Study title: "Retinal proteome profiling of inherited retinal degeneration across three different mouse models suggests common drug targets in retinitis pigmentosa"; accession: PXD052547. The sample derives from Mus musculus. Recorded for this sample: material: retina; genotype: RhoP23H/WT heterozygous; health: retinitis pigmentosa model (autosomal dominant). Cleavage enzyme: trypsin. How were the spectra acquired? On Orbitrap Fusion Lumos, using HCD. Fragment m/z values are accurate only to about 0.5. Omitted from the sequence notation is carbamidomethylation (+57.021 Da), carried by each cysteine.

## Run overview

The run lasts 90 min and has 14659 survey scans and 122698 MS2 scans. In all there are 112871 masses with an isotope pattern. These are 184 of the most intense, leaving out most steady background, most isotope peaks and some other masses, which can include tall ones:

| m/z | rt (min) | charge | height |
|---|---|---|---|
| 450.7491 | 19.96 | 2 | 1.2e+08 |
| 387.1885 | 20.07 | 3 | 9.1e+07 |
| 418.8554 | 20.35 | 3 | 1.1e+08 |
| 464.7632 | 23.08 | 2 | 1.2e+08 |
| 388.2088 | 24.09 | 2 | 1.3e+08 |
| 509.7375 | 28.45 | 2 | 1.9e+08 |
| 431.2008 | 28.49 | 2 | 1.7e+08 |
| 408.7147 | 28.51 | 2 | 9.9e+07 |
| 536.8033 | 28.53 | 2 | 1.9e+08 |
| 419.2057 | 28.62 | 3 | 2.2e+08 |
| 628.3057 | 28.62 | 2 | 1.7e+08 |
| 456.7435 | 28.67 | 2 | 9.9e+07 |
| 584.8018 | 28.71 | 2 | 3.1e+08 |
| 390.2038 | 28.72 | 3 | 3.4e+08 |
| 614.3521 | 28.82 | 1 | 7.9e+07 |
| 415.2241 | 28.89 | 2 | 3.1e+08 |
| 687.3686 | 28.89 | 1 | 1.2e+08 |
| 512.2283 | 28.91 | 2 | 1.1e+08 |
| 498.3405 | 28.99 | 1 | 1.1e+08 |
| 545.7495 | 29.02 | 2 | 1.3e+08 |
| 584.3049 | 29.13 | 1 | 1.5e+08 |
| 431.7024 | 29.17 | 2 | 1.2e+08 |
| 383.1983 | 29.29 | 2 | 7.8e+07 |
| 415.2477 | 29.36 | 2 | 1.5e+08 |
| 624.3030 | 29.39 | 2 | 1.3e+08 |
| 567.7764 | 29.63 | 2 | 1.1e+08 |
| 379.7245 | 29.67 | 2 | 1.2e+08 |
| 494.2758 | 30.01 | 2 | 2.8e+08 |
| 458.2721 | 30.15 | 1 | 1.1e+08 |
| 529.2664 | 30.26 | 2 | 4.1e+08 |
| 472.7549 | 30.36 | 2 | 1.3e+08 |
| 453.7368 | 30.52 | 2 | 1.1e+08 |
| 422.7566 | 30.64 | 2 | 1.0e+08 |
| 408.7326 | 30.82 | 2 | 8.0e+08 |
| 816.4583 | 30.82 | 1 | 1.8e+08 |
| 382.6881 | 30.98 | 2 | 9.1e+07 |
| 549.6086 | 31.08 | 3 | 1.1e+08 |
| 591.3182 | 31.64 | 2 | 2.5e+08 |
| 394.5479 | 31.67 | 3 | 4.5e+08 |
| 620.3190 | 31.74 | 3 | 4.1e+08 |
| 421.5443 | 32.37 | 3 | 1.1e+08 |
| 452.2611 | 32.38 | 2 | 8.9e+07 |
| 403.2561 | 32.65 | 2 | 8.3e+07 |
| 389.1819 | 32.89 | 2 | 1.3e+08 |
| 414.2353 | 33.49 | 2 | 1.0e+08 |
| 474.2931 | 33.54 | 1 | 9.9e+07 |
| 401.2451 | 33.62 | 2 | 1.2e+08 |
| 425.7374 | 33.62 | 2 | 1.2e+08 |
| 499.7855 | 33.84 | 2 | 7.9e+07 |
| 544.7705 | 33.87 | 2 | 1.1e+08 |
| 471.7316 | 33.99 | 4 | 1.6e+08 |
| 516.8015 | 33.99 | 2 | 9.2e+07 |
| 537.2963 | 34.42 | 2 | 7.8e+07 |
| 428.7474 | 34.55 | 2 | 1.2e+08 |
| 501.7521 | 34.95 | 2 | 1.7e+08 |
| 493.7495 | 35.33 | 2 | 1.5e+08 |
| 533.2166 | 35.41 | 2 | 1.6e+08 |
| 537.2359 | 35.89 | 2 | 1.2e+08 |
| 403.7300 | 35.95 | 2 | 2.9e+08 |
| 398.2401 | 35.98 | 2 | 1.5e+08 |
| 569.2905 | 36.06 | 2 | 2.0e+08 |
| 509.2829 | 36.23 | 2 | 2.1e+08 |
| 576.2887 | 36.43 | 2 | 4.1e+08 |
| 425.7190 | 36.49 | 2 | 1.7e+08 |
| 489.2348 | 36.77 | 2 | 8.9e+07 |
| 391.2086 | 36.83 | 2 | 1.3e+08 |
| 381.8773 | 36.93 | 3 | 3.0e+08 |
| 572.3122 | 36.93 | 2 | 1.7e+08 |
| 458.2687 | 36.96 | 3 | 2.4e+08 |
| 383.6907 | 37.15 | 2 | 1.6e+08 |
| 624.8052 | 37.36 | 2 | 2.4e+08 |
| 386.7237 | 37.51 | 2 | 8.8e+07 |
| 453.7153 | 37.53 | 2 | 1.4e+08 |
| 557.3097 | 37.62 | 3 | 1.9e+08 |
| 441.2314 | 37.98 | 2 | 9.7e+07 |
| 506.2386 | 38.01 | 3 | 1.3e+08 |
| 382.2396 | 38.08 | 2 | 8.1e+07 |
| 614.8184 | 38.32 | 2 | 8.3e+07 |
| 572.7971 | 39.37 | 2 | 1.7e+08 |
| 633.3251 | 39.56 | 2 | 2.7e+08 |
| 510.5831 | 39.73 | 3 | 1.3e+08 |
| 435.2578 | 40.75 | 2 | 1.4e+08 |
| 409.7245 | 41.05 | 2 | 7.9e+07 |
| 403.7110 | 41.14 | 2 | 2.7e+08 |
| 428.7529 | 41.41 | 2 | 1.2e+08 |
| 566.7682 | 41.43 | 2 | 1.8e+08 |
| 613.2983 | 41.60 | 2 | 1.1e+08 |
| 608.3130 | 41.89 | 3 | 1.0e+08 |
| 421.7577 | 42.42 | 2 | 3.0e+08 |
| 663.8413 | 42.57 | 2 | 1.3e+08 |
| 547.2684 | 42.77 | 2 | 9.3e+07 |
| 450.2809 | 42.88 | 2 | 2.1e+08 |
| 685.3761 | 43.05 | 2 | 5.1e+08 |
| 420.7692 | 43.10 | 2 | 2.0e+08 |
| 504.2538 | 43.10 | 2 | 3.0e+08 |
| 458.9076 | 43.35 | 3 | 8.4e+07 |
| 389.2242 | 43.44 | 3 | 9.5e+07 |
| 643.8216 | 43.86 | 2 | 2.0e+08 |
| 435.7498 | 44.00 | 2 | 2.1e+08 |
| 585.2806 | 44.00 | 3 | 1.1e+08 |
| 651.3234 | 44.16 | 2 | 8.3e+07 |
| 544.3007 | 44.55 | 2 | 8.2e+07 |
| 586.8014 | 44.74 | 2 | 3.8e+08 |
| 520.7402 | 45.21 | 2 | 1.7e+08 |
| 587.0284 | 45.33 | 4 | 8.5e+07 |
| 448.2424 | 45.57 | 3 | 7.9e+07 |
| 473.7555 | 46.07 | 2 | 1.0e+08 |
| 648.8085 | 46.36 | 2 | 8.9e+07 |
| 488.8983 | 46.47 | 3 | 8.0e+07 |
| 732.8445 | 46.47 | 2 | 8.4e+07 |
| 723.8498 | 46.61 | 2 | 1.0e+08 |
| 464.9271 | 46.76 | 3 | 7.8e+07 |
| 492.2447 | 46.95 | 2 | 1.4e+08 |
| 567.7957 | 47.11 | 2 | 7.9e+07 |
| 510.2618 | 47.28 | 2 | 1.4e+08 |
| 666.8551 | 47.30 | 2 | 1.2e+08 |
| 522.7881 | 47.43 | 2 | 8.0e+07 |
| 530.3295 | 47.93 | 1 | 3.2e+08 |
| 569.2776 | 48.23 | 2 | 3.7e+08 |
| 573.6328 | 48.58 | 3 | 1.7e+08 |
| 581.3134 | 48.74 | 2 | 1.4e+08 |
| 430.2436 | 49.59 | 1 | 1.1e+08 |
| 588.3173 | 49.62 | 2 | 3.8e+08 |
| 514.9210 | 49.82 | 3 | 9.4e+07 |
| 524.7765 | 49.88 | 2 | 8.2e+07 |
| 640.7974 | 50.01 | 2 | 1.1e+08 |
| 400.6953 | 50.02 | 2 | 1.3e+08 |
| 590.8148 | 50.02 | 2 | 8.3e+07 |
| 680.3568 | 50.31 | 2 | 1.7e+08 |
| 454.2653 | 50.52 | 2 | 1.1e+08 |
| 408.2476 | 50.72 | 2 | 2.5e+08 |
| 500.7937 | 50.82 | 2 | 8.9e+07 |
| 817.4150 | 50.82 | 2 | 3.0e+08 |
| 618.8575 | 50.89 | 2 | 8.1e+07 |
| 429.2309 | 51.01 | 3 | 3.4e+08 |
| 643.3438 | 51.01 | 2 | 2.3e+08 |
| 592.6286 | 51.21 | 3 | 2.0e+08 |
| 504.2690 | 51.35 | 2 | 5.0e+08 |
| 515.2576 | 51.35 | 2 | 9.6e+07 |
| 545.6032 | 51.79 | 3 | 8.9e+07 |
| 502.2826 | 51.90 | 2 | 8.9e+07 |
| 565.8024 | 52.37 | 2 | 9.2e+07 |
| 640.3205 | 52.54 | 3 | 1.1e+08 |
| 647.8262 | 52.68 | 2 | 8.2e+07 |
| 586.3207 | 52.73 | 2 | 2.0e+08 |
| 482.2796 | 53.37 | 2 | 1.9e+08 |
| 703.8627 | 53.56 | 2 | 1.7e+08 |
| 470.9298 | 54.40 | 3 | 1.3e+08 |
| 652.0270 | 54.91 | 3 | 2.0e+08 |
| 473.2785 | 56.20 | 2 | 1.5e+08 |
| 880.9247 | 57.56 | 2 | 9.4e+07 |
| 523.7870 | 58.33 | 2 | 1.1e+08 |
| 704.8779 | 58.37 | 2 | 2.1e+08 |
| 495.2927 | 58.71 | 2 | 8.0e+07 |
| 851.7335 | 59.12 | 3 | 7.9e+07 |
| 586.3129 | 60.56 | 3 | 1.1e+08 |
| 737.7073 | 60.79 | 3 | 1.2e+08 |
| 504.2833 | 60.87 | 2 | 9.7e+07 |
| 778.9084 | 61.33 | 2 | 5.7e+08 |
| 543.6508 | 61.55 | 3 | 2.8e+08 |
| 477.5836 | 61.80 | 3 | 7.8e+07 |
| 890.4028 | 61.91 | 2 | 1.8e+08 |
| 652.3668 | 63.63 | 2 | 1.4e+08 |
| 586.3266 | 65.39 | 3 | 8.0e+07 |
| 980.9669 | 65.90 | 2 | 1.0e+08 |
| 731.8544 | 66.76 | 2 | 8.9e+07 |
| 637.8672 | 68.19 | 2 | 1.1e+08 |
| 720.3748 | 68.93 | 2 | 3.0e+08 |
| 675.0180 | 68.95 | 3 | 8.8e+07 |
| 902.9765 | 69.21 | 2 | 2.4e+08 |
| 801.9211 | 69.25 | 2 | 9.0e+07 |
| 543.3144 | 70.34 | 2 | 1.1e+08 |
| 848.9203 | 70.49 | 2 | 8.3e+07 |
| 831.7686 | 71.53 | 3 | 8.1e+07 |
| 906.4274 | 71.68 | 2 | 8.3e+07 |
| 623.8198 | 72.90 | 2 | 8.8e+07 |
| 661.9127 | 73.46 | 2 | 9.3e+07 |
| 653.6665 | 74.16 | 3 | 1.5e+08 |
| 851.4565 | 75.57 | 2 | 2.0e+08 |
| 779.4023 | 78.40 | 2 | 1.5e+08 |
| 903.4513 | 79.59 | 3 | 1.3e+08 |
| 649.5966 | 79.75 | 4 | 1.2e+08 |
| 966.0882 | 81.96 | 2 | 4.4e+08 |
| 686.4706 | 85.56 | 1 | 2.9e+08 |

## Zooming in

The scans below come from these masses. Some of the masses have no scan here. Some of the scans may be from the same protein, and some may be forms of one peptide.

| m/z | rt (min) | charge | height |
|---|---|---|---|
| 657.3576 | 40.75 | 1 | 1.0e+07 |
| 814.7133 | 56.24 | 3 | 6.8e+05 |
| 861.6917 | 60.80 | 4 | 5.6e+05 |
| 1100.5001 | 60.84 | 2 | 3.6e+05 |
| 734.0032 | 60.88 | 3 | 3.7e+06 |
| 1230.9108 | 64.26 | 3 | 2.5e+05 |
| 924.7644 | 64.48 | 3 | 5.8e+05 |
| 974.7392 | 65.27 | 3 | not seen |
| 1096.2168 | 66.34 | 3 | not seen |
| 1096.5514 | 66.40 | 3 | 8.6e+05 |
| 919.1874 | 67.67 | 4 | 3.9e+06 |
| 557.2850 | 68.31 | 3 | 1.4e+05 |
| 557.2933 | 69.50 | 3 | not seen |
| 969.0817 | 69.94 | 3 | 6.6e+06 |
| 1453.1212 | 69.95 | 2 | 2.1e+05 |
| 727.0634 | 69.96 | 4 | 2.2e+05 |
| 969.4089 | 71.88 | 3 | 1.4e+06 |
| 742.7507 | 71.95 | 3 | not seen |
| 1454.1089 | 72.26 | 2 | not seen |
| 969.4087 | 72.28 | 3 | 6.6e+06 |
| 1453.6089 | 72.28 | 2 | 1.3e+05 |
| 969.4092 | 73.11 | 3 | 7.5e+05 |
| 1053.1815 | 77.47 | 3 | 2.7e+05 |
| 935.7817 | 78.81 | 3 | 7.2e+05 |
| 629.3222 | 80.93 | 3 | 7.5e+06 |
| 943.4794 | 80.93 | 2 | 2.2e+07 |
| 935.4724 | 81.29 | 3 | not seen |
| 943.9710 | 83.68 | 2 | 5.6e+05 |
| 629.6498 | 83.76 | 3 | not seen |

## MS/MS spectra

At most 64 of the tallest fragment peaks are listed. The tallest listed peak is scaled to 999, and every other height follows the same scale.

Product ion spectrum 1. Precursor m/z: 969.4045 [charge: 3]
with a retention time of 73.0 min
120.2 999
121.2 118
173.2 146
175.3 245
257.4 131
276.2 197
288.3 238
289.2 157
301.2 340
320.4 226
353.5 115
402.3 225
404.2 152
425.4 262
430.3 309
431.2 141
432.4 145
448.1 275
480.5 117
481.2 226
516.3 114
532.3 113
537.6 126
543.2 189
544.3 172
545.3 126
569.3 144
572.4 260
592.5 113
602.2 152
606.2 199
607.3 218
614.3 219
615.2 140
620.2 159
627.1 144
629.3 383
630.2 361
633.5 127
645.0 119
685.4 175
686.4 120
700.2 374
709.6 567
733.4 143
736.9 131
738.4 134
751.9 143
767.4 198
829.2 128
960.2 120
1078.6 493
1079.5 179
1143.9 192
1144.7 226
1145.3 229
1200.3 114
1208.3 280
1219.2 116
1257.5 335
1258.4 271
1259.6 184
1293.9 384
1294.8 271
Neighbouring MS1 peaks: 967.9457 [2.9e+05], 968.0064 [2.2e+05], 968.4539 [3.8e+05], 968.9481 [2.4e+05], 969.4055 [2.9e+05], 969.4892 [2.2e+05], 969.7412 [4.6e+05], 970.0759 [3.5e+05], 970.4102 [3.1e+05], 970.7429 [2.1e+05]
Marked peaks: y1 +R = 175.3; y2 +L = 288.3; y3 +H = 425.4; y4 +F = 572.4; y5 +Q = 700.2; y8^2+ +IME = 537.6; y10 +PS = 1257.5; y10^2+ = 629.3; y11^2+ +C = 709.6; y17^2+ = 1078.6; y19^2+ +QM = 1208.3; y21^2+ +N(deam)G = 1293.9; b2 +GD = 173.2; b6 = 620.2; b6-18 = 602.2; b7-18 = 733.4; F immonium = 120.2; y10 13C = 1258.4
Suggested sequence: GDFN(deam)GQMYETTEDCPSIMEQFHLR
Probability: 0.80
Alternatives: GDFNGQ(deam)MYETTEDCPSIMEQFHLR - 0.15
Source protein: Gamma-crystallin S (Crygs, O35486)

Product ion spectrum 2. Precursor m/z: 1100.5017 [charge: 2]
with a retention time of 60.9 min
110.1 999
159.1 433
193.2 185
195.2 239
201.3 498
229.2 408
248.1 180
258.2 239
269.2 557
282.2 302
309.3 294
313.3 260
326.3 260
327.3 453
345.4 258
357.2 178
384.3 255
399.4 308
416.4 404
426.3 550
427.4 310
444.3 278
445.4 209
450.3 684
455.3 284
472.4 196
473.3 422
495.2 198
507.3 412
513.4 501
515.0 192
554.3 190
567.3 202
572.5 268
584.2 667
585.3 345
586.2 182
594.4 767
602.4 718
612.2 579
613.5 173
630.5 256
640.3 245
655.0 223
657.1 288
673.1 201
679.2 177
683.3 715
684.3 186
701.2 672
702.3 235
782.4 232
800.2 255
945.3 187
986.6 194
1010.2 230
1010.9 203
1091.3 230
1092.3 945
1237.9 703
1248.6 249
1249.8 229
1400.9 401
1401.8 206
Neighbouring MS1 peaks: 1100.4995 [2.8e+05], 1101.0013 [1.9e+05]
Marked peaks: y2 +MY = 313.3; y3 +H = 450.3; y4 +G = 507.3; y5 +S = 594.4; y10 = 1237.9; y11 +Y = 1400.9; y17^2+ = 986.6; b2 +VE = 229.2; b5 +GGT = 444.3; b6 +W = 630.5; b11 = 1248.6; b18^2+ = 1010.2; b5-18 = 426.3; b7-18 = 683.3; b8-18 = 782.4; a2 = 201.3; a3 = 258.2; a6 = 602.4; y11^2+ or b7 = 701.2; H immonium = 110.1; W immonium = 159.1; b7-18 13C = 684.3; y11 13C = 1401.8
Suggested sequence: VEGGTWAVYERPNFSGHMY
Probability: 0.99
Alternatives: n/a
Source protein: Gamma-crystallin S (Crygs, O35486)

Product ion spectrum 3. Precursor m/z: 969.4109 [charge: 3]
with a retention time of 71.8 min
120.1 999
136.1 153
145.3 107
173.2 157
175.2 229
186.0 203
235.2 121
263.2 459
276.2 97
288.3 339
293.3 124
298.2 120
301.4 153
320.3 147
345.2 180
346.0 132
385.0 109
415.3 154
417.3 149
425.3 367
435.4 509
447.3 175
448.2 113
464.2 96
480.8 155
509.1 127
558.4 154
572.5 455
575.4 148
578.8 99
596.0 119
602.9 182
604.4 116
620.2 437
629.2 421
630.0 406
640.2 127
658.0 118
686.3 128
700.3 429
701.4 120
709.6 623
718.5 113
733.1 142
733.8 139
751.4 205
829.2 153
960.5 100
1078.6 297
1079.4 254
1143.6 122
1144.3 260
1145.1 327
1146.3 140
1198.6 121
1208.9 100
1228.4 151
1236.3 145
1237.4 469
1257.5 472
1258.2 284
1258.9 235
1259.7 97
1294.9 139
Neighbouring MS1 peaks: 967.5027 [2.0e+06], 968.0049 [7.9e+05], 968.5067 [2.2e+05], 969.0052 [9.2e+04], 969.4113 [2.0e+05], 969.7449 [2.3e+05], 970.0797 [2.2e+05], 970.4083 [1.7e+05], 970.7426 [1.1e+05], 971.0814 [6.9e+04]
Marked peaks: y1 +R = 175.2; y2 +L = 288.3; y3 +H = 425.3; y4 +F = 572.5; y5 +Q = 700.3; y6 +E = 829.2; y6^2+ = 415.3; y7 +M = 960.5; y7^2+ = 480.8; y10 +PSI = 1257.5; y11^2+ +C = 709.6; y17^2+ = 1078.6; b2 +GD = 173.2; b3 +F = 320.3; b4 +N(deam) = 435.4; b6 +GQ = 620.2; b7 +M = 751.4; y9-17 = 1143.6; b4-18 = 417.3; a5 = 464.2; b10 or y18^2+ = 1144.3; F immonium = 120.1; Y immonium = 136.1; y5 13C = 701.4
Suggested sequence: GDFN(deam)GQMYETTEDCPSIMEQFHLR
Probability: 0.90
Alternatives: GDFNGQ(deam)MYETTEDCPSIMEQFHLR - 0.05
Source protein: Gamma-crystallin S (Crygs, O35486)

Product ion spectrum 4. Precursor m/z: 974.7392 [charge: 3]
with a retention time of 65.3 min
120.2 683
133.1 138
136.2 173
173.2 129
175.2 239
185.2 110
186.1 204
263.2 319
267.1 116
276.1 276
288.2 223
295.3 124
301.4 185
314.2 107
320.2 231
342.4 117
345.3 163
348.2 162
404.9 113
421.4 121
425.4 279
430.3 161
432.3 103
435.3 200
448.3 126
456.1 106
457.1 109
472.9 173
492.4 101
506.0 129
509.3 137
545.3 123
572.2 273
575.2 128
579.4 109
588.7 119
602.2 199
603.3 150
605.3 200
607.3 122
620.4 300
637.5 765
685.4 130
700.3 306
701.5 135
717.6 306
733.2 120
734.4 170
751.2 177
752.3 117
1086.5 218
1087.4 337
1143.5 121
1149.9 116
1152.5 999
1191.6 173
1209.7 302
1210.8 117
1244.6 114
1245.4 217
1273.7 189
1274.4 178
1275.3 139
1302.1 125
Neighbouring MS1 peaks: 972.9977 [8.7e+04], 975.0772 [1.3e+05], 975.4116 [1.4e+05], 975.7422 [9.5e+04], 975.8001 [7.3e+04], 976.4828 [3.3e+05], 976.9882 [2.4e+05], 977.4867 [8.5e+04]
Relative to scan 3, this peptide measures about 15.98 Da heavier. Recurring here: that scan's b4, b6, b7, y1, y2, y3, y4 and y5. Shifted by that mass, divided by the ion's charge: scan 3's y10 to 1273.7, y11^2+ to 717.6, y17^2+ to 1086.5.
Marked peaks: y1 +R = 175.2; y2 +L = 288.2; y3 +H = 425.4; y4 +F = 572.2; y5 +Q = 700.3; y8^2+ +IM(ox)E = 545.3; y10 +PS = 1273.7; y10^2+ = 637.5; y11^2+ +C = 717.6; y17^2+ = 1086.5; y18^2+ +M = 1152.5; y20^2+ +GQ = 1244.6; y21^2+ +N(deam) = 1302.1; b2 +GD = 173.2; b3 +F = 320.2; b4 +N(deam) = 435.3; b5 +G = 492.4; b6 +Q = 620.4; b7 +M = 751.2; b11 = 1245.4; b6-18 = 602.2; b7-18 = 733.2; b7-17 = 734.4; F immonium = 120.2; Y immonium = 136.2
Suggested sequence: GDFN(deam)GQMYETTEDCPSIM(ox)EQFHLR
Probability: 0.99
Alternatives: n/a
Source protein: Gamma-crystallin S (Crygs, O35486)

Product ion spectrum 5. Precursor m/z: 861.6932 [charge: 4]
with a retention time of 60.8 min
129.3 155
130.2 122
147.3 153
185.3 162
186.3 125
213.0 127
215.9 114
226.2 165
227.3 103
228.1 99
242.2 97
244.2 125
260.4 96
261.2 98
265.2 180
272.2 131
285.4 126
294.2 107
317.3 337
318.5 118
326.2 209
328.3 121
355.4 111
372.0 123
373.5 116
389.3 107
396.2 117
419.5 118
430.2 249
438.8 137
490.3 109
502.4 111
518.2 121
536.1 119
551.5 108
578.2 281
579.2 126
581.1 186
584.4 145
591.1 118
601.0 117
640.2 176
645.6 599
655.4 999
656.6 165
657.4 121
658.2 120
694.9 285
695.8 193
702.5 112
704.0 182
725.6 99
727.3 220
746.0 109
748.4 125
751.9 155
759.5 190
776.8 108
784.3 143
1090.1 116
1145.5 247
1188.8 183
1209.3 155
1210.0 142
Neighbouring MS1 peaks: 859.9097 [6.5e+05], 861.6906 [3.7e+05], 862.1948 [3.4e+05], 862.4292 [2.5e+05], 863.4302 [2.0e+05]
Marked peaks: y1 +K = 147.3; y2 +L = 260.4; y3 +G = 317.3; y4 +L = 430.2; y4^2+ = 215.9; y6 +PQ = 655.4; y6^2+ = 328.3; y7 +E = 784.3; b2 +RK = 285.4; b10^2+ = 581.1; b11^2+ +E = 645.6; b12^2+ +V = 694.9; b17^3+ = 640.2; b20^3+ +ANA = 725.6; b21^2+ +D = 1145.5; b22^2+ +Q = 1209.3; y2-18 = 242.2; b5 or b15^3+ = 578.2; y6 13C = 656.6
Suggested sequence: RKPPVPLDWAEVQSQGEANADQQNEPQLGLK via the M+1 peak
Probability: 0.75
Alternatives: RKPPVPLDWAEVQ(deam)SQGEANADQQNEPQLGLK - 0.05
Source protein: SUMO-activating enzyme subunit 2 (Uba2, Q9Z1F9), if the peptide is right

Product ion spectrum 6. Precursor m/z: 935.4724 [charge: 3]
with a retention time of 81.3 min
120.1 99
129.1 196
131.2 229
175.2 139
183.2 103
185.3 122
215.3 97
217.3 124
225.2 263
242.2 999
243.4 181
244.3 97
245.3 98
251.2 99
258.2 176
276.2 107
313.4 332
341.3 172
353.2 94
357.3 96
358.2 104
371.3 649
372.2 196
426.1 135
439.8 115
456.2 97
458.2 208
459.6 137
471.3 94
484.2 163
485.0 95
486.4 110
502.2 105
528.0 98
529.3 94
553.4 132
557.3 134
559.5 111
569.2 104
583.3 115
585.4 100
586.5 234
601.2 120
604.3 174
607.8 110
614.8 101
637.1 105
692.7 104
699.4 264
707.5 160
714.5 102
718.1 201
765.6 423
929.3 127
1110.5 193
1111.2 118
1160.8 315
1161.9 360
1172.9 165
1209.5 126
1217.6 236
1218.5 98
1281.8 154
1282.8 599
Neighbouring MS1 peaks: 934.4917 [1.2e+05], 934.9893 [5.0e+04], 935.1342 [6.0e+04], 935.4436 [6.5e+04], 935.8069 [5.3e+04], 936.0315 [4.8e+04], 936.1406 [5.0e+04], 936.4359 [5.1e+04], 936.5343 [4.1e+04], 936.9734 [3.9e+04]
Marked peaks: y4 = 458.2; y5 +Q = 586.5; y6 +L = 699.4; y20^2+ = 1110.5; y21^2+ +T = 1160.8; y23^2+ +EL = 1281.8; b2 +LQ = 242.2; b4 +EL = 484.2; b5 +T = 585.4; y1-18 = 129.1; b2-17 = 225.2; b3-18 or y3-18 = 353.2; y3 or b3 = 371.3; y12^2+ or y18^3+ = 692.7; parent-18^3+ = 929.3; F immonium = 120.1
Suggested sequence: LQELTGSEGQVFMENVTQLLQSSHK via the M+1 peak
Probability: 0.60
Alternatives: LQELTGSEGQVFMENVTQ(deam)LLQSSHK - 0.15; LQELTGSEGQVFMEN(deam)VTQLLQSSHK - 0.10
Source protein: Anamorsin (Ciapin1, Q8WTY4)

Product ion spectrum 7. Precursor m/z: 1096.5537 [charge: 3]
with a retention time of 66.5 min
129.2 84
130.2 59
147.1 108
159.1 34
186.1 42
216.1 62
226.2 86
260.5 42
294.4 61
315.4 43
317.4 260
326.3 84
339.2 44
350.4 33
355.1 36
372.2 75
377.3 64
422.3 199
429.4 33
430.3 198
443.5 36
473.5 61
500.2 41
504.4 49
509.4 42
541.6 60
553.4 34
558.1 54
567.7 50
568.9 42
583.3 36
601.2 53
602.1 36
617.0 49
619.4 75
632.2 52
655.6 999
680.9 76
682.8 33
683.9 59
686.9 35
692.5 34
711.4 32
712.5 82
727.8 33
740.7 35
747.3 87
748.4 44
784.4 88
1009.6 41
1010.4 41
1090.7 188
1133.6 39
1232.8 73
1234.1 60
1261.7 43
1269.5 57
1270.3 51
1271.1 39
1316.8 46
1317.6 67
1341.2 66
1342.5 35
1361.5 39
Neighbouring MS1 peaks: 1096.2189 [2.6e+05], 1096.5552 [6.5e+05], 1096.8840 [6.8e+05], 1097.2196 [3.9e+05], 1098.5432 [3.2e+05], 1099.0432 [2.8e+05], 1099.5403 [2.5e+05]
Marked peaks: y1 +K = 147.1; y3 +GL = 317.4; y4 +L = 430.3; y6 +PQ = 655.6; y7 +E = 784.4; b2 +KP = 226.2; b4 +PV = 422.3; b7 +PLD = 747.3; b11 = 1232.8; b11^2+ = 617.0; b24^2+ = 1316.8; y1-18 = 129.2; parent-18^3+ = 1090.7; W immonium = 159.1; b7 13C = 748.4
Suggested sequence: KPPVPLDWAEVQSQGEANADQQNEPQLGLK via the M+1 peak
Probability: 0.85
Alternatives: n/a
Source protein: SUMO-activating enzyme subunit 2 (Uba2, Q9Z1F9)

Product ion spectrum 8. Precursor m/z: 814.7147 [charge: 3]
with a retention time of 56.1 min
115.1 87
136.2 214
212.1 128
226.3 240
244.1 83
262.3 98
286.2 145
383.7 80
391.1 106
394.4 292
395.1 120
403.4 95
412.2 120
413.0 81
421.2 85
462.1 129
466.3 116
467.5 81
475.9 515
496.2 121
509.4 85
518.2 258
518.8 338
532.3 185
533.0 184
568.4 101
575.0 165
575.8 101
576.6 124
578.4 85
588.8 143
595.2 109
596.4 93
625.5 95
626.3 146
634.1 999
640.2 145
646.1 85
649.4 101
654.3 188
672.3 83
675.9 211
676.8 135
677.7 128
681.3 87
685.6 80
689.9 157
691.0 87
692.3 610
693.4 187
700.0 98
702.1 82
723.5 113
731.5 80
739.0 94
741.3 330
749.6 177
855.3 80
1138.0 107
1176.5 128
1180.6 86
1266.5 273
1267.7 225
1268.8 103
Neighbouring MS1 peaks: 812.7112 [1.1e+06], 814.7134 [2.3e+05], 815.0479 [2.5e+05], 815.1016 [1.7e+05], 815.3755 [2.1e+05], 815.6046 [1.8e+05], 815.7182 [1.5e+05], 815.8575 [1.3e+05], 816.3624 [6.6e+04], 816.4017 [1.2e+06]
Marked peaks: y3 +YQR = 466.3; y4 +E = 595.2; y5 +P = 692.3; y6 +Y = 855.3; y10 = 1266.5; y10^2+ = 634.1; b2 +PN = 212.1; b6 = 640.2; b7^2+ +M(ox) = 394.4; b8^2+ +Y = 475.9; b9^2+ +I = 532.3; b10 +L = 1176.5; b10^2+ = 588.8; Y immonium = 136.2; y5 13C = 693.4; y10 13C = 1267.7
Suggested sequence: PNFSGHM(ox)YILPQGEYPEYQR
Probability: 0.99
Alternatives: n/a
Source protein: Gamma-crystallin S (Crygs, O35486)

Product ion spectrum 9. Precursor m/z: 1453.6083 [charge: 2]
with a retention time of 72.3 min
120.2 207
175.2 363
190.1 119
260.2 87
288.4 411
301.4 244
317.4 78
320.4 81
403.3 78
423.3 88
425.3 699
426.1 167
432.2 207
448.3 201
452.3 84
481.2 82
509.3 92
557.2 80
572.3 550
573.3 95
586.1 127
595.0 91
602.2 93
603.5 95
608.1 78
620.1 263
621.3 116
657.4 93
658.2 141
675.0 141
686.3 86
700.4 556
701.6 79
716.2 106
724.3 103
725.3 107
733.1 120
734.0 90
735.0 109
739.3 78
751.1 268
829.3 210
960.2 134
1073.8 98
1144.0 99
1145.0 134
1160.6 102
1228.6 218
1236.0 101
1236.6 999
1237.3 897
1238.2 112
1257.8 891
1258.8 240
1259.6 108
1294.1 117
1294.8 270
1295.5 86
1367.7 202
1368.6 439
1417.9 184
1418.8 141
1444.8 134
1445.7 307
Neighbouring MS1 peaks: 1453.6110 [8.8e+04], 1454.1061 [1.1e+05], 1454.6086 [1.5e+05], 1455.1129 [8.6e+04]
The same neutral mass as scan 3, at another charge and at about the same time. Shared peaks include scan 3's b7, y1, y2, y3, y4, y5, y6 and y10.
Marked peaks: y1 +R = 175.2; y2 +L = 288.4; y3 +H = 425.3; y4 +F = 572.3; y5 +Q = 700.4; y6 +E = 829.3; y8 +IM = 1073.8; y9 +S = 1160.6; y10 +P = 1257.8; y11 +C = 1417.9; y18^2+ = 1144.0; y20^2+ +GQ = 1236.6; y21^2+ +N(deam) = 1294.1; y22^2+ +F = 1367.7; b3 +GDF = 320.4; b6 +N(deam)GQ = 620.1; b7 +M = 751.1; b6-18 = 602.2; b7-18 = 733.1; b11-17 = 1228.6; parent-18^2+ = 1444.8; F immonium = 120.2; y3 13C = 426.1; y4 13C = 573.3; b6 13C = 621.3; y10 13C = 1258.8; y11 13C = 1418.8
Suggested sequence: GDFN(deam)GQMYETTEDCPSIMEQFHLR
Probability: 0.95
Alternatives: n/a
Source protein: Gamma-crystallin S (Crygs, O35486)

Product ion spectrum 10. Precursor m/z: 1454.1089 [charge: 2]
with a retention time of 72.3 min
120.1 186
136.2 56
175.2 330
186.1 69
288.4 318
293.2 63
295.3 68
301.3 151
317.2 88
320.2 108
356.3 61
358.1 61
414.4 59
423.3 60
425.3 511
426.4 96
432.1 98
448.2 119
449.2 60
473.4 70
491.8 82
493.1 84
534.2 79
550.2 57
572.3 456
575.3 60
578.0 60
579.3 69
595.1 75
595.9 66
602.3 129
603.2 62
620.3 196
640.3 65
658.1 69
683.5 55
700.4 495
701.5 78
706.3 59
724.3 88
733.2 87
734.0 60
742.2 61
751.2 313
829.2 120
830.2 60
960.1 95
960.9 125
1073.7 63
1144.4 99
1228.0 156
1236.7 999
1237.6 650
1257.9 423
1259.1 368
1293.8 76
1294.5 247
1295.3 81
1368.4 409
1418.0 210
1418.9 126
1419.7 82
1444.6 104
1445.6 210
Marked peaks: y1 +R = 175.2; y2 +L = 288.4; y3 +H = 425.3; y4 +F = 572.3; y5 +Q = 700.4; y8 +IME = 1073.7; y10 +PS = 1257.9; y11 +C = 1418.0; y20^2+ = 1236.7; y21^2+ +N(deam) = 1294.5; b3 +GDF = 320.2; b6 +N(deam)GQ = 620.3; b7 +M = 751.2; b10 +YET = 1144.4; y5-17 = 683.5; b6-18 = 602.3; b7-18 = 733.2; parent-18^2+ = 1444.6; parent-17^2+ = 1445.6; F immonium = 120.1; Y immonium = 136.2; y3 13C = 426.4; y5 13C = 701.5; y11 13C = 1418.9
Suggested sequence: GDFN(deam)GQMYETTEDCPSIMEQFHLR via the M+1 peak
Probability: 0.85
Alternatives: n/a
Source protein: Gamma-crystallin S (Crygs, O35486)

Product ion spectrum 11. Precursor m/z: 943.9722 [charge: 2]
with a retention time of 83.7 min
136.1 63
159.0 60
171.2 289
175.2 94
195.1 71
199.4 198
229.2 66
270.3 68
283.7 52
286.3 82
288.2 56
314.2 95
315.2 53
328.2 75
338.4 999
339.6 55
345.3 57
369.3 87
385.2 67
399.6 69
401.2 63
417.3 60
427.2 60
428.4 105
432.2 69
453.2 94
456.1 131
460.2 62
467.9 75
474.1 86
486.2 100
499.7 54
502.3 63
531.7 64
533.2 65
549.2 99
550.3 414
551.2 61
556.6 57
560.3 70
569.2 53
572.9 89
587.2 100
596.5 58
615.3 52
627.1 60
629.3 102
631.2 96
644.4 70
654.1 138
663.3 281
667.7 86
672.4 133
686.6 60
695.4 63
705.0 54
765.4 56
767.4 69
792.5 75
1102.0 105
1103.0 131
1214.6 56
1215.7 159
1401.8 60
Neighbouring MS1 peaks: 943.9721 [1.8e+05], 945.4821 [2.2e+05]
Marked peaks: y1 +R = 175.2; y2 +Y = 338.4; y3 +N(deam) = 453.2; y4 +P = 550.3; y5 +L = 663.3; y6 +E = 792.5; y9 +IFY = 1215.7; y10 +W = 1401.8; b2 +VV = 199.4; b3 +E = 328.2; b4 +G = 385.2; b5 +T = 486.2; b6 +W = 672.4; y4-17 = 533.2; b7-18 = 767.4; a2 = 171.2; a6 = 644.4; Y immonium = 136.1; W immonium = 159.0; y4 13C = 551.2
Suggested sequence: VVEGTWIFYELPN(deam)YR
Probability: 0.99
Alternatives: n/a
Source protein: Gamma-crystallin S (Crygs, O35486)

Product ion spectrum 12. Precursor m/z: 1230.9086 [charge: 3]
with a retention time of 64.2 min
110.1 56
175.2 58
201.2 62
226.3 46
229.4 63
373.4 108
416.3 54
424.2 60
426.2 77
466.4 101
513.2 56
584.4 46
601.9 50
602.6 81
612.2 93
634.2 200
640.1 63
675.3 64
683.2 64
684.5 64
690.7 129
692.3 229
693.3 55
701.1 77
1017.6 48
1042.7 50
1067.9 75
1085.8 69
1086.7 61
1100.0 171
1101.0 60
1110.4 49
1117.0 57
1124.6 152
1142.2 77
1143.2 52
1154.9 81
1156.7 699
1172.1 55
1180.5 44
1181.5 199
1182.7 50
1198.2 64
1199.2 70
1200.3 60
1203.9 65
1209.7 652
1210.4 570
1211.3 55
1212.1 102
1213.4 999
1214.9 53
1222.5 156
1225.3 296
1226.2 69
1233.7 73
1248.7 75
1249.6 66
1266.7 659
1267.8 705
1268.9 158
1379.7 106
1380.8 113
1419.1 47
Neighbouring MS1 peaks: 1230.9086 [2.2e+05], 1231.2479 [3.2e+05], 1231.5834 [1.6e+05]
Compared with scan 8, this peptide measures about 1248.58 Da heavier. Recurring here: that scan's y3, y5, y10 and y10^2+. Moved by the same mass, divided by the ion's charge: scan 8's b8^2+ to 1100.0 (b19^2+ here), b9^2+ to 1156.7 (b20^2+ here), b10^2+ to 1213.4 (b21^2+ here).
Marked peaks: y1 +R = 175.2; y3 +YQ = 466.4; y5 +PE = 692.3; y10 = 1266.7; y10^2+ = 634.2; y11 +L = 1379.7; y11^2+ = 690.7; y17^2+ = 1042.7; y20^2+ +PN(deam)F = 1222.5; y29^3+ = 1154.9; b11 = 1248.7; b19^2+ = 1100.0; b20^2+ +I = 1156.7; b21^2+ +L = 1213.4; y5-17 = 675.3; b5-18 = 426.2; a2 = 201.2; parent-18^3+ = 1225.3; H immonium = 110.1; y5 13C = 693.3; y11 13C = 1380.8
Suggested sequence: VEGGTWAVYERPN(deam)FSGHM(ox)YILPQGEYPEYQR
Probability: 0.65
Alternatives: n/a
Source protein: Gamma-crystallin S (Crygs, O35486), if the peptide is right

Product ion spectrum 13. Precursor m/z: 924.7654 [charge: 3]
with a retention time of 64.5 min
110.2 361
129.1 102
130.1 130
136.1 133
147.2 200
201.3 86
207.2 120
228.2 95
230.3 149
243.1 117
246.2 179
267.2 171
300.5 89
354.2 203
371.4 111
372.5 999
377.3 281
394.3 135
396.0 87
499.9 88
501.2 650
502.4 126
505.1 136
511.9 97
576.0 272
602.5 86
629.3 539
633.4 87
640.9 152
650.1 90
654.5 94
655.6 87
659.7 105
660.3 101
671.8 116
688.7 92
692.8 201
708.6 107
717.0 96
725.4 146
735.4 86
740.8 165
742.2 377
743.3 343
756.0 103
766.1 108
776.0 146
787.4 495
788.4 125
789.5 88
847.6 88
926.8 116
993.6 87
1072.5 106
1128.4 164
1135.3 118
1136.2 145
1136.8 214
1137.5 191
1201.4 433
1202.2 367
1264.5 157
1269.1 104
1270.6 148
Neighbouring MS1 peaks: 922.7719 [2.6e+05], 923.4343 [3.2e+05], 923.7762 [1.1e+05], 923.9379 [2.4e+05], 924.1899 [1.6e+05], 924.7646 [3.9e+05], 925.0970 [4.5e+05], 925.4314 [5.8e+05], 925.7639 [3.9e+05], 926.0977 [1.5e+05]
Marked peaks: y1 +K = 147.2; y2 +V = 246.2; y13^2+ = 766.1; y20^2+ = 1136.2; y22^2+ +HE = 1269.1; b4 = 501.2; b5 +Q = 629.3; b6 +L = 742.2; b10 = 1128.4; y1-18 = 129.1; y1-17 = 130.1; y2-18 = 228.2; b3-18 = 354.2; a2 = 207.2; b12^2+ or y11^2+ = 671.8; H immonium = 110.2; Y immonium = 136.1; b4 13C = 502.4
Suggested sequence: AYHEQLSVAEITSSCFEPNSQM(ox)VK via the M+1 peak
Probability: 0.90
Alternatives: n/a

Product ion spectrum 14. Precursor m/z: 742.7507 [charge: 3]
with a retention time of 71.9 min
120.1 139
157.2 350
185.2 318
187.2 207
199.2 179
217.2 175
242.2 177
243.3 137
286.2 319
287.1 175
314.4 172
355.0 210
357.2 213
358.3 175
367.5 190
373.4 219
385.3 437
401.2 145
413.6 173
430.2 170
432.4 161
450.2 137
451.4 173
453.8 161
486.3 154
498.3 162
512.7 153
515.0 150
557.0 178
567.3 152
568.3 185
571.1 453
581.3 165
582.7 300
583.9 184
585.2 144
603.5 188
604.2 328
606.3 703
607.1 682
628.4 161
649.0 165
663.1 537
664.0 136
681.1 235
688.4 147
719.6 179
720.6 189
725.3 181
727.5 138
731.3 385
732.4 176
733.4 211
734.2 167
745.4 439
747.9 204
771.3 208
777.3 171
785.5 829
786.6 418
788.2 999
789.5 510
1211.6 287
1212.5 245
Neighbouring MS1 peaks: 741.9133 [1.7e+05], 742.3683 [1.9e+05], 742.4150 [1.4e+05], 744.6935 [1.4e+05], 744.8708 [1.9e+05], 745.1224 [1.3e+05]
Marked peaks: no ion series assigned
Suggested sequence: no peptide assigned

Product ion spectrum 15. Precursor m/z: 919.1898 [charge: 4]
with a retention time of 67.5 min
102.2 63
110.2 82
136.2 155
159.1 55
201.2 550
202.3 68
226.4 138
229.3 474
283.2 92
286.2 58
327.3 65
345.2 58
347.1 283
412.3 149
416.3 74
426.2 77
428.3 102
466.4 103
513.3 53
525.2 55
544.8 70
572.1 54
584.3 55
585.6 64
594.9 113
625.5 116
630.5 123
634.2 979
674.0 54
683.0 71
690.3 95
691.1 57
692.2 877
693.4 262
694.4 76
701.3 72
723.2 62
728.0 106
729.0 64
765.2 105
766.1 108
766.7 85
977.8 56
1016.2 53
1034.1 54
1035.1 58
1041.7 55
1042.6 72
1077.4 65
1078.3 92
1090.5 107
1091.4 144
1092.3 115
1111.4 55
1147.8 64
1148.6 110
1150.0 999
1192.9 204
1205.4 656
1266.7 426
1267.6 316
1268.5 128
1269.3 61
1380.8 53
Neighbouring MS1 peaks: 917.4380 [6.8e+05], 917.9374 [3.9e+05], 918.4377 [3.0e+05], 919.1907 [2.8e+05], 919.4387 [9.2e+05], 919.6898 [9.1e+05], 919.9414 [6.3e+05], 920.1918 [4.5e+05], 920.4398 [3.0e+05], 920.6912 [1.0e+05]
Compared with scan 8, this peptide measures about 1231.61 Da heavier. Recurring here: that scan's y3, y5, y10 and y10^2+. Shifted by that mass, divided by the ion's charge: scan 8's b8^2+ to 1091.4 (b19^2+ here).
Marked peaks: y3 +YQR = 466.4; y5 +PE = 692.2; y5^2+ = 347.1; y6^2+ +Y = 428.3; y10 = 1266.7; y10^2+ = 634.2; y27^3+ = 1111.4; b2 +VE = 229.3; b7 = 701.3; b19^2+ = 1091.4; b19^3+ = 728.0; b20^3+ +I = 766.1; b5-18 = 426.2; a2 = 201.2; a5 = 416.3; y17^3+ or y11^2+ = 690.3; H immonium = 110.2; Y immonium = 136.2; W immonium = 159.1; y5 13C = 693.4; y10 13C = 1267.6
Suggested sequence: VEGGTWAVYERPNFSGHMYILPQGEYPEYQR
Probability: 0.99
Alternatives: n/a
Source protein: Gamma-crystallin S (Crygs, O35486)

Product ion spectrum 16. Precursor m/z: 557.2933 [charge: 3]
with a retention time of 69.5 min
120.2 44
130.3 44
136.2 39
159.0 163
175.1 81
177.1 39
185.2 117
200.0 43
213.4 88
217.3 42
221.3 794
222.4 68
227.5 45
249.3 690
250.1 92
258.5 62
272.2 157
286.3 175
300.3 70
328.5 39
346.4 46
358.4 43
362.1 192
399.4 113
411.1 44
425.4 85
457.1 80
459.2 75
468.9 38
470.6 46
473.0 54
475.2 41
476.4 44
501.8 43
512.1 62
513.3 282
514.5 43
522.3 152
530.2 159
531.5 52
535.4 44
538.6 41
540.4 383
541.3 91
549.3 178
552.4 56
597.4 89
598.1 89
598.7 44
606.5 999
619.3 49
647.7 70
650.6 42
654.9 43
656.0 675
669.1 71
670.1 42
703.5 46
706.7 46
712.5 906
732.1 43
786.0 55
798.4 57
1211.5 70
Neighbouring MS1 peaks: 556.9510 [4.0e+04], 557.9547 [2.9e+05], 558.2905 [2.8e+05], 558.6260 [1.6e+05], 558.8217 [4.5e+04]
Marked peaks: y1 +R = 175.1; y11 = 1211.5; y11^2+ = 606.5; b5 = 459.2; b8 +ELP = 798.4; b9^2+ +N = 457.1; b11^2+ +AP = 540.4; b14^2+ +RTS = 712.5; y11-18^2+ = 597.4
Suggested sequence: ATANTELPNAPRTSAR
Probability: 0.45
Alternatives: n/a
Source protein: Uncharacterized protein (9630028B13Rik, Q8BH25), if the peptide is right

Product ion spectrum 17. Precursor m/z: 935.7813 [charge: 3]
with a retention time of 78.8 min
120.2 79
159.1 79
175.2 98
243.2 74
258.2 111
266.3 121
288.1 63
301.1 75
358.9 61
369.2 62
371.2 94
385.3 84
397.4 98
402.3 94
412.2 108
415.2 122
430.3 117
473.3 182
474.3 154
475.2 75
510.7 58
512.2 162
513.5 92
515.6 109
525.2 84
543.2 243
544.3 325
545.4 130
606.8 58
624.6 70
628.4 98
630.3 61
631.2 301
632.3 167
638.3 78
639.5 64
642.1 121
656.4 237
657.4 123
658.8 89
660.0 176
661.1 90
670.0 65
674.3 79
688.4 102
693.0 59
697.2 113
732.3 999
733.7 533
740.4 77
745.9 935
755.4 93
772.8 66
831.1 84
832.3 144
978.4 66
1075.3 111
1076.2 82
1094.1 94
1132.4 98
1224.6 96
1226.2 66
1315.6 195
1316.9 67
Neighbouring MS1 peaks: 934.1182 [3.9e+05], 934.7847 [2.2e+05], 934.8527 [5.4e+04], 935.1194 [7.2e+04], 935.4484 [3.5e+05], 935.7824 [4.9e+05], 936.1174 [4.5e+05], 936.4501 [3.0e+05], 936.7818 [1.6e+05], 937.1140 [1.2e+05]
Marked peaks: y1 +R = 175.2; y2 +L = 288.1; y3 +N = 402.3; y4 +A = 473.3; y5 +A = 544.3; y6 +S = 631.2; y7 +T = 732.3; y11 = 1224.6; y13^2+ +PA = 697.2; y14^2+ +P = 745.9; y19^2+ = 1075.3; b4 = 301.1; b6 +EL = 543.2; b7 +I = 656.4; b14^2+ = 755.4; y3-17 = 385.3; b5-18 = 412.2; b6-18 = 525.2; b7-18 = 638.3; a7 = 628.4; b12 or b25^2+ = 1315.6; F immonium = 120.2; W immonium = 159.1; y5 13C = 545.4; b7 13C = 657.4
Suggested sequence: GDGAELIWDKDDPPAMDFVTSAANLR via the M+1 peak
Probability: 0.85
Alternatives: n/a
Source protein: SUMO-activating enzyme subunit 2 (Uba2, Q9Z1F9)

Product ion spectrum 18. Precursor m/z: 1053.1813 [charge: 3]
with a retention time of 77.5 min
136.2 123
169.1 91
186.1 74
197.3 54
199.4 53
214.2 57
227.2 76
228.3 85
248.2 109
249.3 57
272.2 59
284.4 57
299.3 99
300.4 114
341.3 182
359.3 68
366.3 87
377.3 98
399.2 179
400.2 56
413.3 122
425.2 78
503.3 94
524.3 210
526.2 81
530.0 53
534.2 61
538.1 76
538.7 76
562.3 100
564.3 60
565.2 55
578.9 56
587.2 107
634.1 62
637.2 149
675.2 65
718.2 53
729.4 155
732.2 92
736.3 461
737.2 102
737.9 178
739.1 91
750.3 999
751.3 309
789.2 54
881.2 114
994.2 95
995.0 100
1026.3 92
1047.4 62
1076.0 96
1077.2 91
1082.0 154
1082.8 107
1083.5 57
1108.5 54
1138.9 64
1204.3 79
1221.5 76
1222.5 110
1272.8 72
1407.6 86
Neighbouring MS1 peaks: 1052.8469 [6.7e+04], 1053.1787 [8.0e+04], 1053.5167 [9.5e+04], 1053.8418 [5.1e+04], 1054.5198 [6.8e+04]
Marked peaks: y2 +TK = 248.2; y3 +E = 377.3; y4 +F = 524.3; y6 +PE = 750.3; y7 +M = 881.2; y10 +NII = 1221.5; b5 = 564.3; b7 +GD = 736.3; b10^2+ +PNE = 538.7; b11^2+ +P = 587.2; b12 +V = 1272.8; b12^2+ = 637.2; b14^2+ +SD = 737.9; b20^2+ = 1082.0; b21^2+ +I = 1138.9; b22^2+ +M = 1204.3; y3-18 = 359.3; y6-18 = 732.2; b7-18 = 718.2; a3 = 284.4; Y immonium = 136.2; b7 13C = 737.2; y6 13C = 751.3
Suggested sequence: VVLHDGDPNEPVSDYINANIIMPEFETK via the M+1 peak
Probability: 0.65
Alternatives: VVLHDGDPNEPVSDYIN(deam)ANIIMPEFETK - 0.10; VVLHDGDPNEPVSDYINAN(deam)IIMPEFETK - 0.10
Source protein: Tyrosine-protein phosphatase non-receptor type 11 (Ptpn11, P35235)

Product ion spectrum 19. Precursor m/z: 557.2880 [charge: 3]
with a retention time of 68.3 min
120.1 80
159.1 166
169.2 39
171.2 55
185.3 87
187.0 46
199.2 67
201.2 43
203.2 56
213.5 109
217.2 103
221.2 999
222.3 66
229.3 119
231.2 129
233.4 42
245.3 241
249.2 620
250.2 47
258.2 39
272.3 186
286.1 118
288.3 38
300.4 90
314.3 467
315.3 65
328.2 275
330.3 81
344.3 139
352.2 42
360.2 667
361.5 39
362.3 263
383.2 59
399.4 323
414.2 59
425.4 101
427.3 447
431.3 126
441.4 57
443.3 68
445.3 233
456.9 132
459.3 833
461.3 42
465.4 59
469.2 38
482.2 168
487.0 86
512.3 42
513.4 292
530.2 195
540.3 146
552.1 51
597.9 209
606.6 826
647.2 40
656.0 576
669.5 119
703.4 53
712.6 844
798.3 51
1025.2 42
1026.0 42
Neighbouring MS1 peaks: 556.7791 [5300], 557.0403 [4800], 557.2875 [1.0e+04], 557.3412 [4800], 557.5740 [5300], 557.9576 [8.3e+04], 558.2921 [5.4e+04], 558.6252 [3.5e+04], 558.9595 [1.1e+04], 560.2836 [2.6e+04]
Marked peaks: no ion series assigned
Suggested sequence: no confident match

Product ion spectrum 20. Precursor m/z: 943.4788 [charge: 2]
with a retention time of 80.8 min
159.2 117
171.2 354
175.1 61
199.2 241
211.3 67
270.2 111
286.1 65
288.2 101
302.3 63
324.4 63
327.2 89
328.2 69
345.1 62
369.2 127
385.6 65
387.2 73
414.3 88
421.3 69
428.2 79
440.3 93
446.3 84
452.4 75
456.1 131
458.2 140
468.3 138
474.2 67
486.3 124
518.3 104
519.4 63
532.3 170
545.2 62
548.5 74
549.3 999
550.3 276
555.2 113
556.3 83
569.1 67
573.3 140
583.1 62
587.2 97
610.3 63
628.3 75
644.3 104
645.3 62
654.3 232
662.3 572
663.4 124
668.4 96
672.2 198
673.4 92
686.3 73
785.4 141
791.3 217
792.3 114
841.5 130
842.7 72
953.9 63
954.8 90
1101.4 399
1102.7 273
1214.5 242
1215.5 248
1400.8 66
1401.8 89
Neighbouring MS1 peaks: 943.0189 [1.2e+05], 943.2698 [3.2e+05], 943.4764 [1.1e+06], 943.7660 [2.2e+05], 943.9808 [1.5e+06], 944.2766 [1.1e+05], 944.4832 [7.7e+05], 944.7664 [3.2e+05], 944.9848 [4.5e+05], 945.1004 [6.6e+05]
Relative to scan 11, the neutral mass is about 0.99 Da lighter. The peaks in common include scan 11's b2, b5, b6 and y1.
Marked peaks: y1 +R = 175.1; y3 +NY = 452.4; y4 +P = 549.3; y5 +L = 662.3; y6 +E = 791.3; y8 +FY = 1101.4; y9 +I = 1214.5; y10 +W = 1400.8; b2 +VV = 199.2; b5 +EGT = 486.3; b6 +W = 672.2; b7 +I = 785.4; y4-17 = 532.3; b5-18 = 468.3; b6-18 = 654.3; a2 = 171.2; a5 = 458.2; a6 or y5-18 = 644.3; W immonium = 159.2; y4 13C = 550.3; y5 13C = 663.4; b6 13C = 673.4; y6 13C = 792.3
Suggested sequence: VVEGTWIFYELPNYR
Probability: 0.99
Alternatives: n/a
Source protein: Gamma-crystallin S (Crygs, O35486)

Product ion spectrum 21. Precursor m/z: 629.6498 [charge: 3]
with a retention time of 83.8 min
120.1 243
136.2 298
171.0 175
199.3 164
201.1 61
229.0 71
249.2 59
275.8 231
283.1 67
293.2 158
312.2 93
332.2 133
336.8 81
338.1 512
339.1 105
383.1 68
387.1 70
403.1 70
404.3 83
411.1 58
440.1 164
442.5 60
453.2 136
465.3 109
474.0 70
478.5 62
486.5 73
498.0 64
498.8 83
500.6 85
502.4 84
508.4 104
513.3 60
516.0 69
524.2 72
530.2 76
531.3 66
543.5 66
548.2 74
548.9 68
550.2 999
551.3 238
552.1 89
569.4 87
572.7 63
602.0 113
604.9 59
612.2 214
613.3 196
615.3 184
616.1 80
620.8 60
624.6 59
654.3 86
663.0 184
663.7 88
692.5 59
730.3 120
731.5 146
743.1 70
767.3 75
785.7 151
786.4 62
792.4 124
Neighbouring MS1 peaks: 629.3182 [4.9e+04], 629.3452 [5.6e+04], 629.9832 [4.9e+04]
Same neutral mass as scan 11, at another charge and at about the same time. The peaks in common include that scan's y2, y3, y4 and y6.
Marked peaks: y2 +YR = 338.1; y3 +N(deam) = 453.2; y4 +P = 550.2; y4^2+ = 275.8; y5^2+ +L = 332.2; y6 +E = 792.4; y7^2+ +Y = 478.5; b6-18 = 654.3; F immonium = 120.1; Y immonium = 136.2; y4 13C = 551.3
Suggested sequence: VVEGTWIFYELPN(deam)YR
Probability: 0.98
Alternatives: n/a
Source protein: Gamma-crystallin S (Crygs, O35486)

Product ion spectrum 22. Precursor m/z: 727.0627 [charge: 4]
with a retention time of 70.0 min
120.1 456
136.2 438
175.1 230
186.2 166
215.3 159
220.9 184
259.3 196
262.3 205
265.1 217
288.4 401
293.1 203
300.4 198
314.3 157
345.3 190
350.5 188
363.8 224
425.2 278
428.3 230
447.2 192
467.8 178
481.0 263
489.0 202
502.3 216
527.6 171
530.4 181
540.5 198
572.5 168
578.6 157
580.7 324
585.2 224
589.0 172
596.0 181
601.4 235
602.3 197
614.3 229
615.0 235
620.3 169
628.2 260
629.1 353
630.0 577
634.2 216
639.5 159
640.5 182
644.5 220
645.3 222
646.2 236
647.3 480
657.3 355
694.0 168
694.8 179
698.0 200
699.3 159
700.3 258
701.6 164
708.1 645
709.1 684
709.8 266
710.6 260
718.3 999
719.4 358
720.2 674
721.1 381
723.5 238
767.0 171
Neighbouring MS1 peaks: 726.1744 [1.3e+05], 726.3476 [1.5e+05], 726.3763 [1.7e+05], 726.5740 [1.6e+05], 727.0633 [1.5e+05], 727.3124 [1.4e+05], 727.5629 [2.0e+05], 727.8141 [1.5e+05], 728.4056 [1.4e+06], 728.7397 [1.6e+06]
Against scan 9, the neutral mass is about 0.98 Da lighter. Shared peaks include that scan's y1, y2, y3 and y5.
Marked peaks: y1 +R = 175.1; y2 +L = 288.4; y3 +H = 425.2; y5 +QF = 700.3; y9^2+ = 580.7; y12^2+ +DCP = 767.0; F immonium = 120.1; Y immonium = 136.2
Suggested sequence: GDFNGQMYETTEDCPSIMEQFHLR
Probability: 0.90
Alternatives: n/a
Source protein: Gamma-crystallin S (Crygs, O35486)

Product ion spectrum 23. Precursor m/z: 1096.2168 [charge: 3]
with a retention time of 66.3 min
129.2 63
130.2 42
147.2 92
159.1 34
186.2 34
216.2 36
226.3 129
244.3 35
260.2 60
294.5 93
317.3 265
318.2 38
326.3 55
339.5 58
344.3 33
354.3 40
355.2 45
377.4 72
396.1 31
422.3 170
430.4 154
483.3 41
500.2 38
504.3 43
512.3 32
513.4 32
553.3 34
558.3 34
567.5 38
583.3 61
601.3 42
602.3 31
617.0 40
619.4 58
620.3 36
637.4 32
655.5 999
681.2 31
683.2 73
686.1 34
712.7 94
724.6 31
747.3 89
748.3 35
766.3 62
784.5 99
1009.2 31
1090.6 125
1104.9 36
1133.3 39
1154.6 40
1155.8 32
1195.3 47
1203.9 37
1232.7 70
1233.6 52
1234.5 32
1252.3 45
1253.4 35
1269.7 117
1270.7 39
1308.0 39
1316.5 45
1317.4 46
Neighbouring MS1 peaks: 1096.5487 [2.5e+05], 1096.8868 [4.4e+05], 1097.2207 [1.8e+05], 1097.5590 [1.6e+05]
Marked peaks: y1 +K = 147.2; y2 +L = 260.2; y3 +G = 317.3; y4 +L = 430.4; y6 +PQ = 655.5; y7 +E = 784.5; y10 +QQN = 1154.6; y11 +D = 1269.7; b2 +KP = 226.3; b4 +PV = 422.3; b11 = 1232.7; b11^2+ = 617.0; b22^2+ = 1195.3; b23^2+ +N = 1252.3; y1-18 = 129.2; parent-18^3+ = 1090.6; W immonium = 159.1; y10 13C = 1155.8; b11 13C = 1233.6
Suggested sequence: KPPVPLDWAEVQSQGEANADQQNEPQLGLK
Probability: 0.99
Alternatives: n/a
Source protein: SUMO-activating enzyme subunit 2 (Uba2, Q9Z1F9)

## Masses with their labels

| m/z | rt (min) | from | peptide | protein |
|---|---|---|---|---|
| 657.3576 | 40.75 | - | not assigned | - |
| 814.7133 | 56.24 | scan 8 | PNFSGHM(ox)YILPQGEYPEYQR | Crygs |
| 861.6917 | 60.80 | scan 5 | RKPPVPLDWAEVQSQGEANADQQNEPQLGLK via the M+1 peak (uncertain) | Uba2, if the peptide is right |
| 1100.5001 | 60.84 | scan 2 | VEGGTWAVYERPNFSGHMY | Crygs |
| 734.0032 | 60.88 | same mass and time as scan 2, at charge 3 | VEGGTWAVYERPNFSGHMY | Crygs |
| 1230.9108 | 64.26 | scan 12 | VEGGTWAVYERPN(deam)FSGHM(ox)YILPQGEYPEYQR (uncertain) | Crygs, if the peptide is right |
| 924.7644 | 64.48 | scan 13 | AYHEQLSVAEITSSCFEPNSQM(ox)VK via the M+1 peak | - |
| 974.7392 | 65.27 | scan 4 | GDFN(deam)GQMYETTEDCPSIM(ox)EQFHLR | Crygs |
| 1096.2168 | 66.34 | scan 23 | KPPVPLDWAEVQSQGEANADQQNEPQLGLK | Uba2 |
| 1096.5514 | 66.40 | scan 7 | KPPVPLDWAEVQSQGEANADQQNEPQLGLK via the M+1 peak | Uba2 |
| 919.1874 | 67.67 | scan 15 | VEGGTWAVYERPNFSGHMYILPQGEYPEYQR | Crygs |
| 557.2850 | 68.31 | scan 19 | not assigned | - |
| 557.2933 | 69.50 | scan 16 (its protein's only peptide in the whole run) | ATANTELPNAPRTSAR (only a guess) | Uncharacterized protein (Q8BH25), if the peptide is right (rests on one peptide) |
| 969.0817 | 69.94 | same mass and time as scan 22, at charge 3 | GDFNGQMYETTEDCPSIMEQFHLR | Crygs |
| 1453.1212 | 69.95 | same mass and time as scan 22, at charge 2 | GDFNGQMYETTEDCPSIMEQFHLR | Crygs |
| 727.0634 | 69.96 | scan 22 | GDFNGQMYETTEDCPSIMEQFHLR | Crygs |
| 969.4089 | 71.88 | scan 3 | GDFN(deam)GQMYETTEDCPSIMEQFHLR (site uncertain) | Crygs |
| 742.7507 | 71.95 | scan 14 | not assigned | - |
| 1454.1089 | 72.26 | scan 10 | GDFN(deam)GQMYETTEDCPSIMEQFHLR via the M+1 peak | Crygs |
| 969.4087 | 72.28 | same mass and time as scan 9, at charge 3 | GDFN(deam)GQMYETTEDCPSIMEQFHLR | Crygs |
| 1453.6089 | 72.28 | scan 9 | GDFN(deam)GQMYETTEDCPSIMEQFHLR | Crygs |
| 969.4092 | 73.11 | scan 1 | GDFN(deam)GQMYETTEDCPSIMEQFHLR (site uncertain) | Crygs |
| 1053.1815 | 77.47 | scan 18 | VVLHDGDPNEPVSDYINANIIMPEFETK via the M+1 peak (modification uncertain) | Ptpn11 |
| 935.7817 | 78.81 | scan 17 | GDGAELIWDKDDPPAMDFVTSAANLR via the M+1 peak | Uba2 |
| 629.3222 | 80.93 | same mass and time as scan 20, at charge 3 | VVEGTWIFYELPNYR | Crygs |
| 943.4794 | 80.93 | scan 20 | VVEGTWIFYELPNYR | Crygs |
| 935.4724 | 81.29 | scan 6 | LQELTGSEGQVFMENVTQLLQSSHK via the M+1 peak (modification uncertain) | Ciapin1 |
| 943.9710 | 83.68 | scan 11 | VVEGTWIFYELPN(deam)YR | Crygs |
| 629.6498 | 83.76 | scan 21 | VVEGTWIFYELPN(deam)YR | Crygs |

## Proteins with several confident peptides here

- Scans 1, 2, 3, 4, 8, 9, 10, 11, 15, 20, 21 and 22: 5 peptides of Gamma-crystallin S (Crygs, O35486). These scans cover residues 42-72, 102-125 and 132-146 of its 178 residues. Scan 12 may belong here too.
- Scans 7, 17 and 23: 2 peptides of SUMO-activating enzyme subunit 2 (Uba2, Q9Z1F9). These scans cover residues 277-306 and 335-360 of its 638 residues. Scan 5 may belong here too.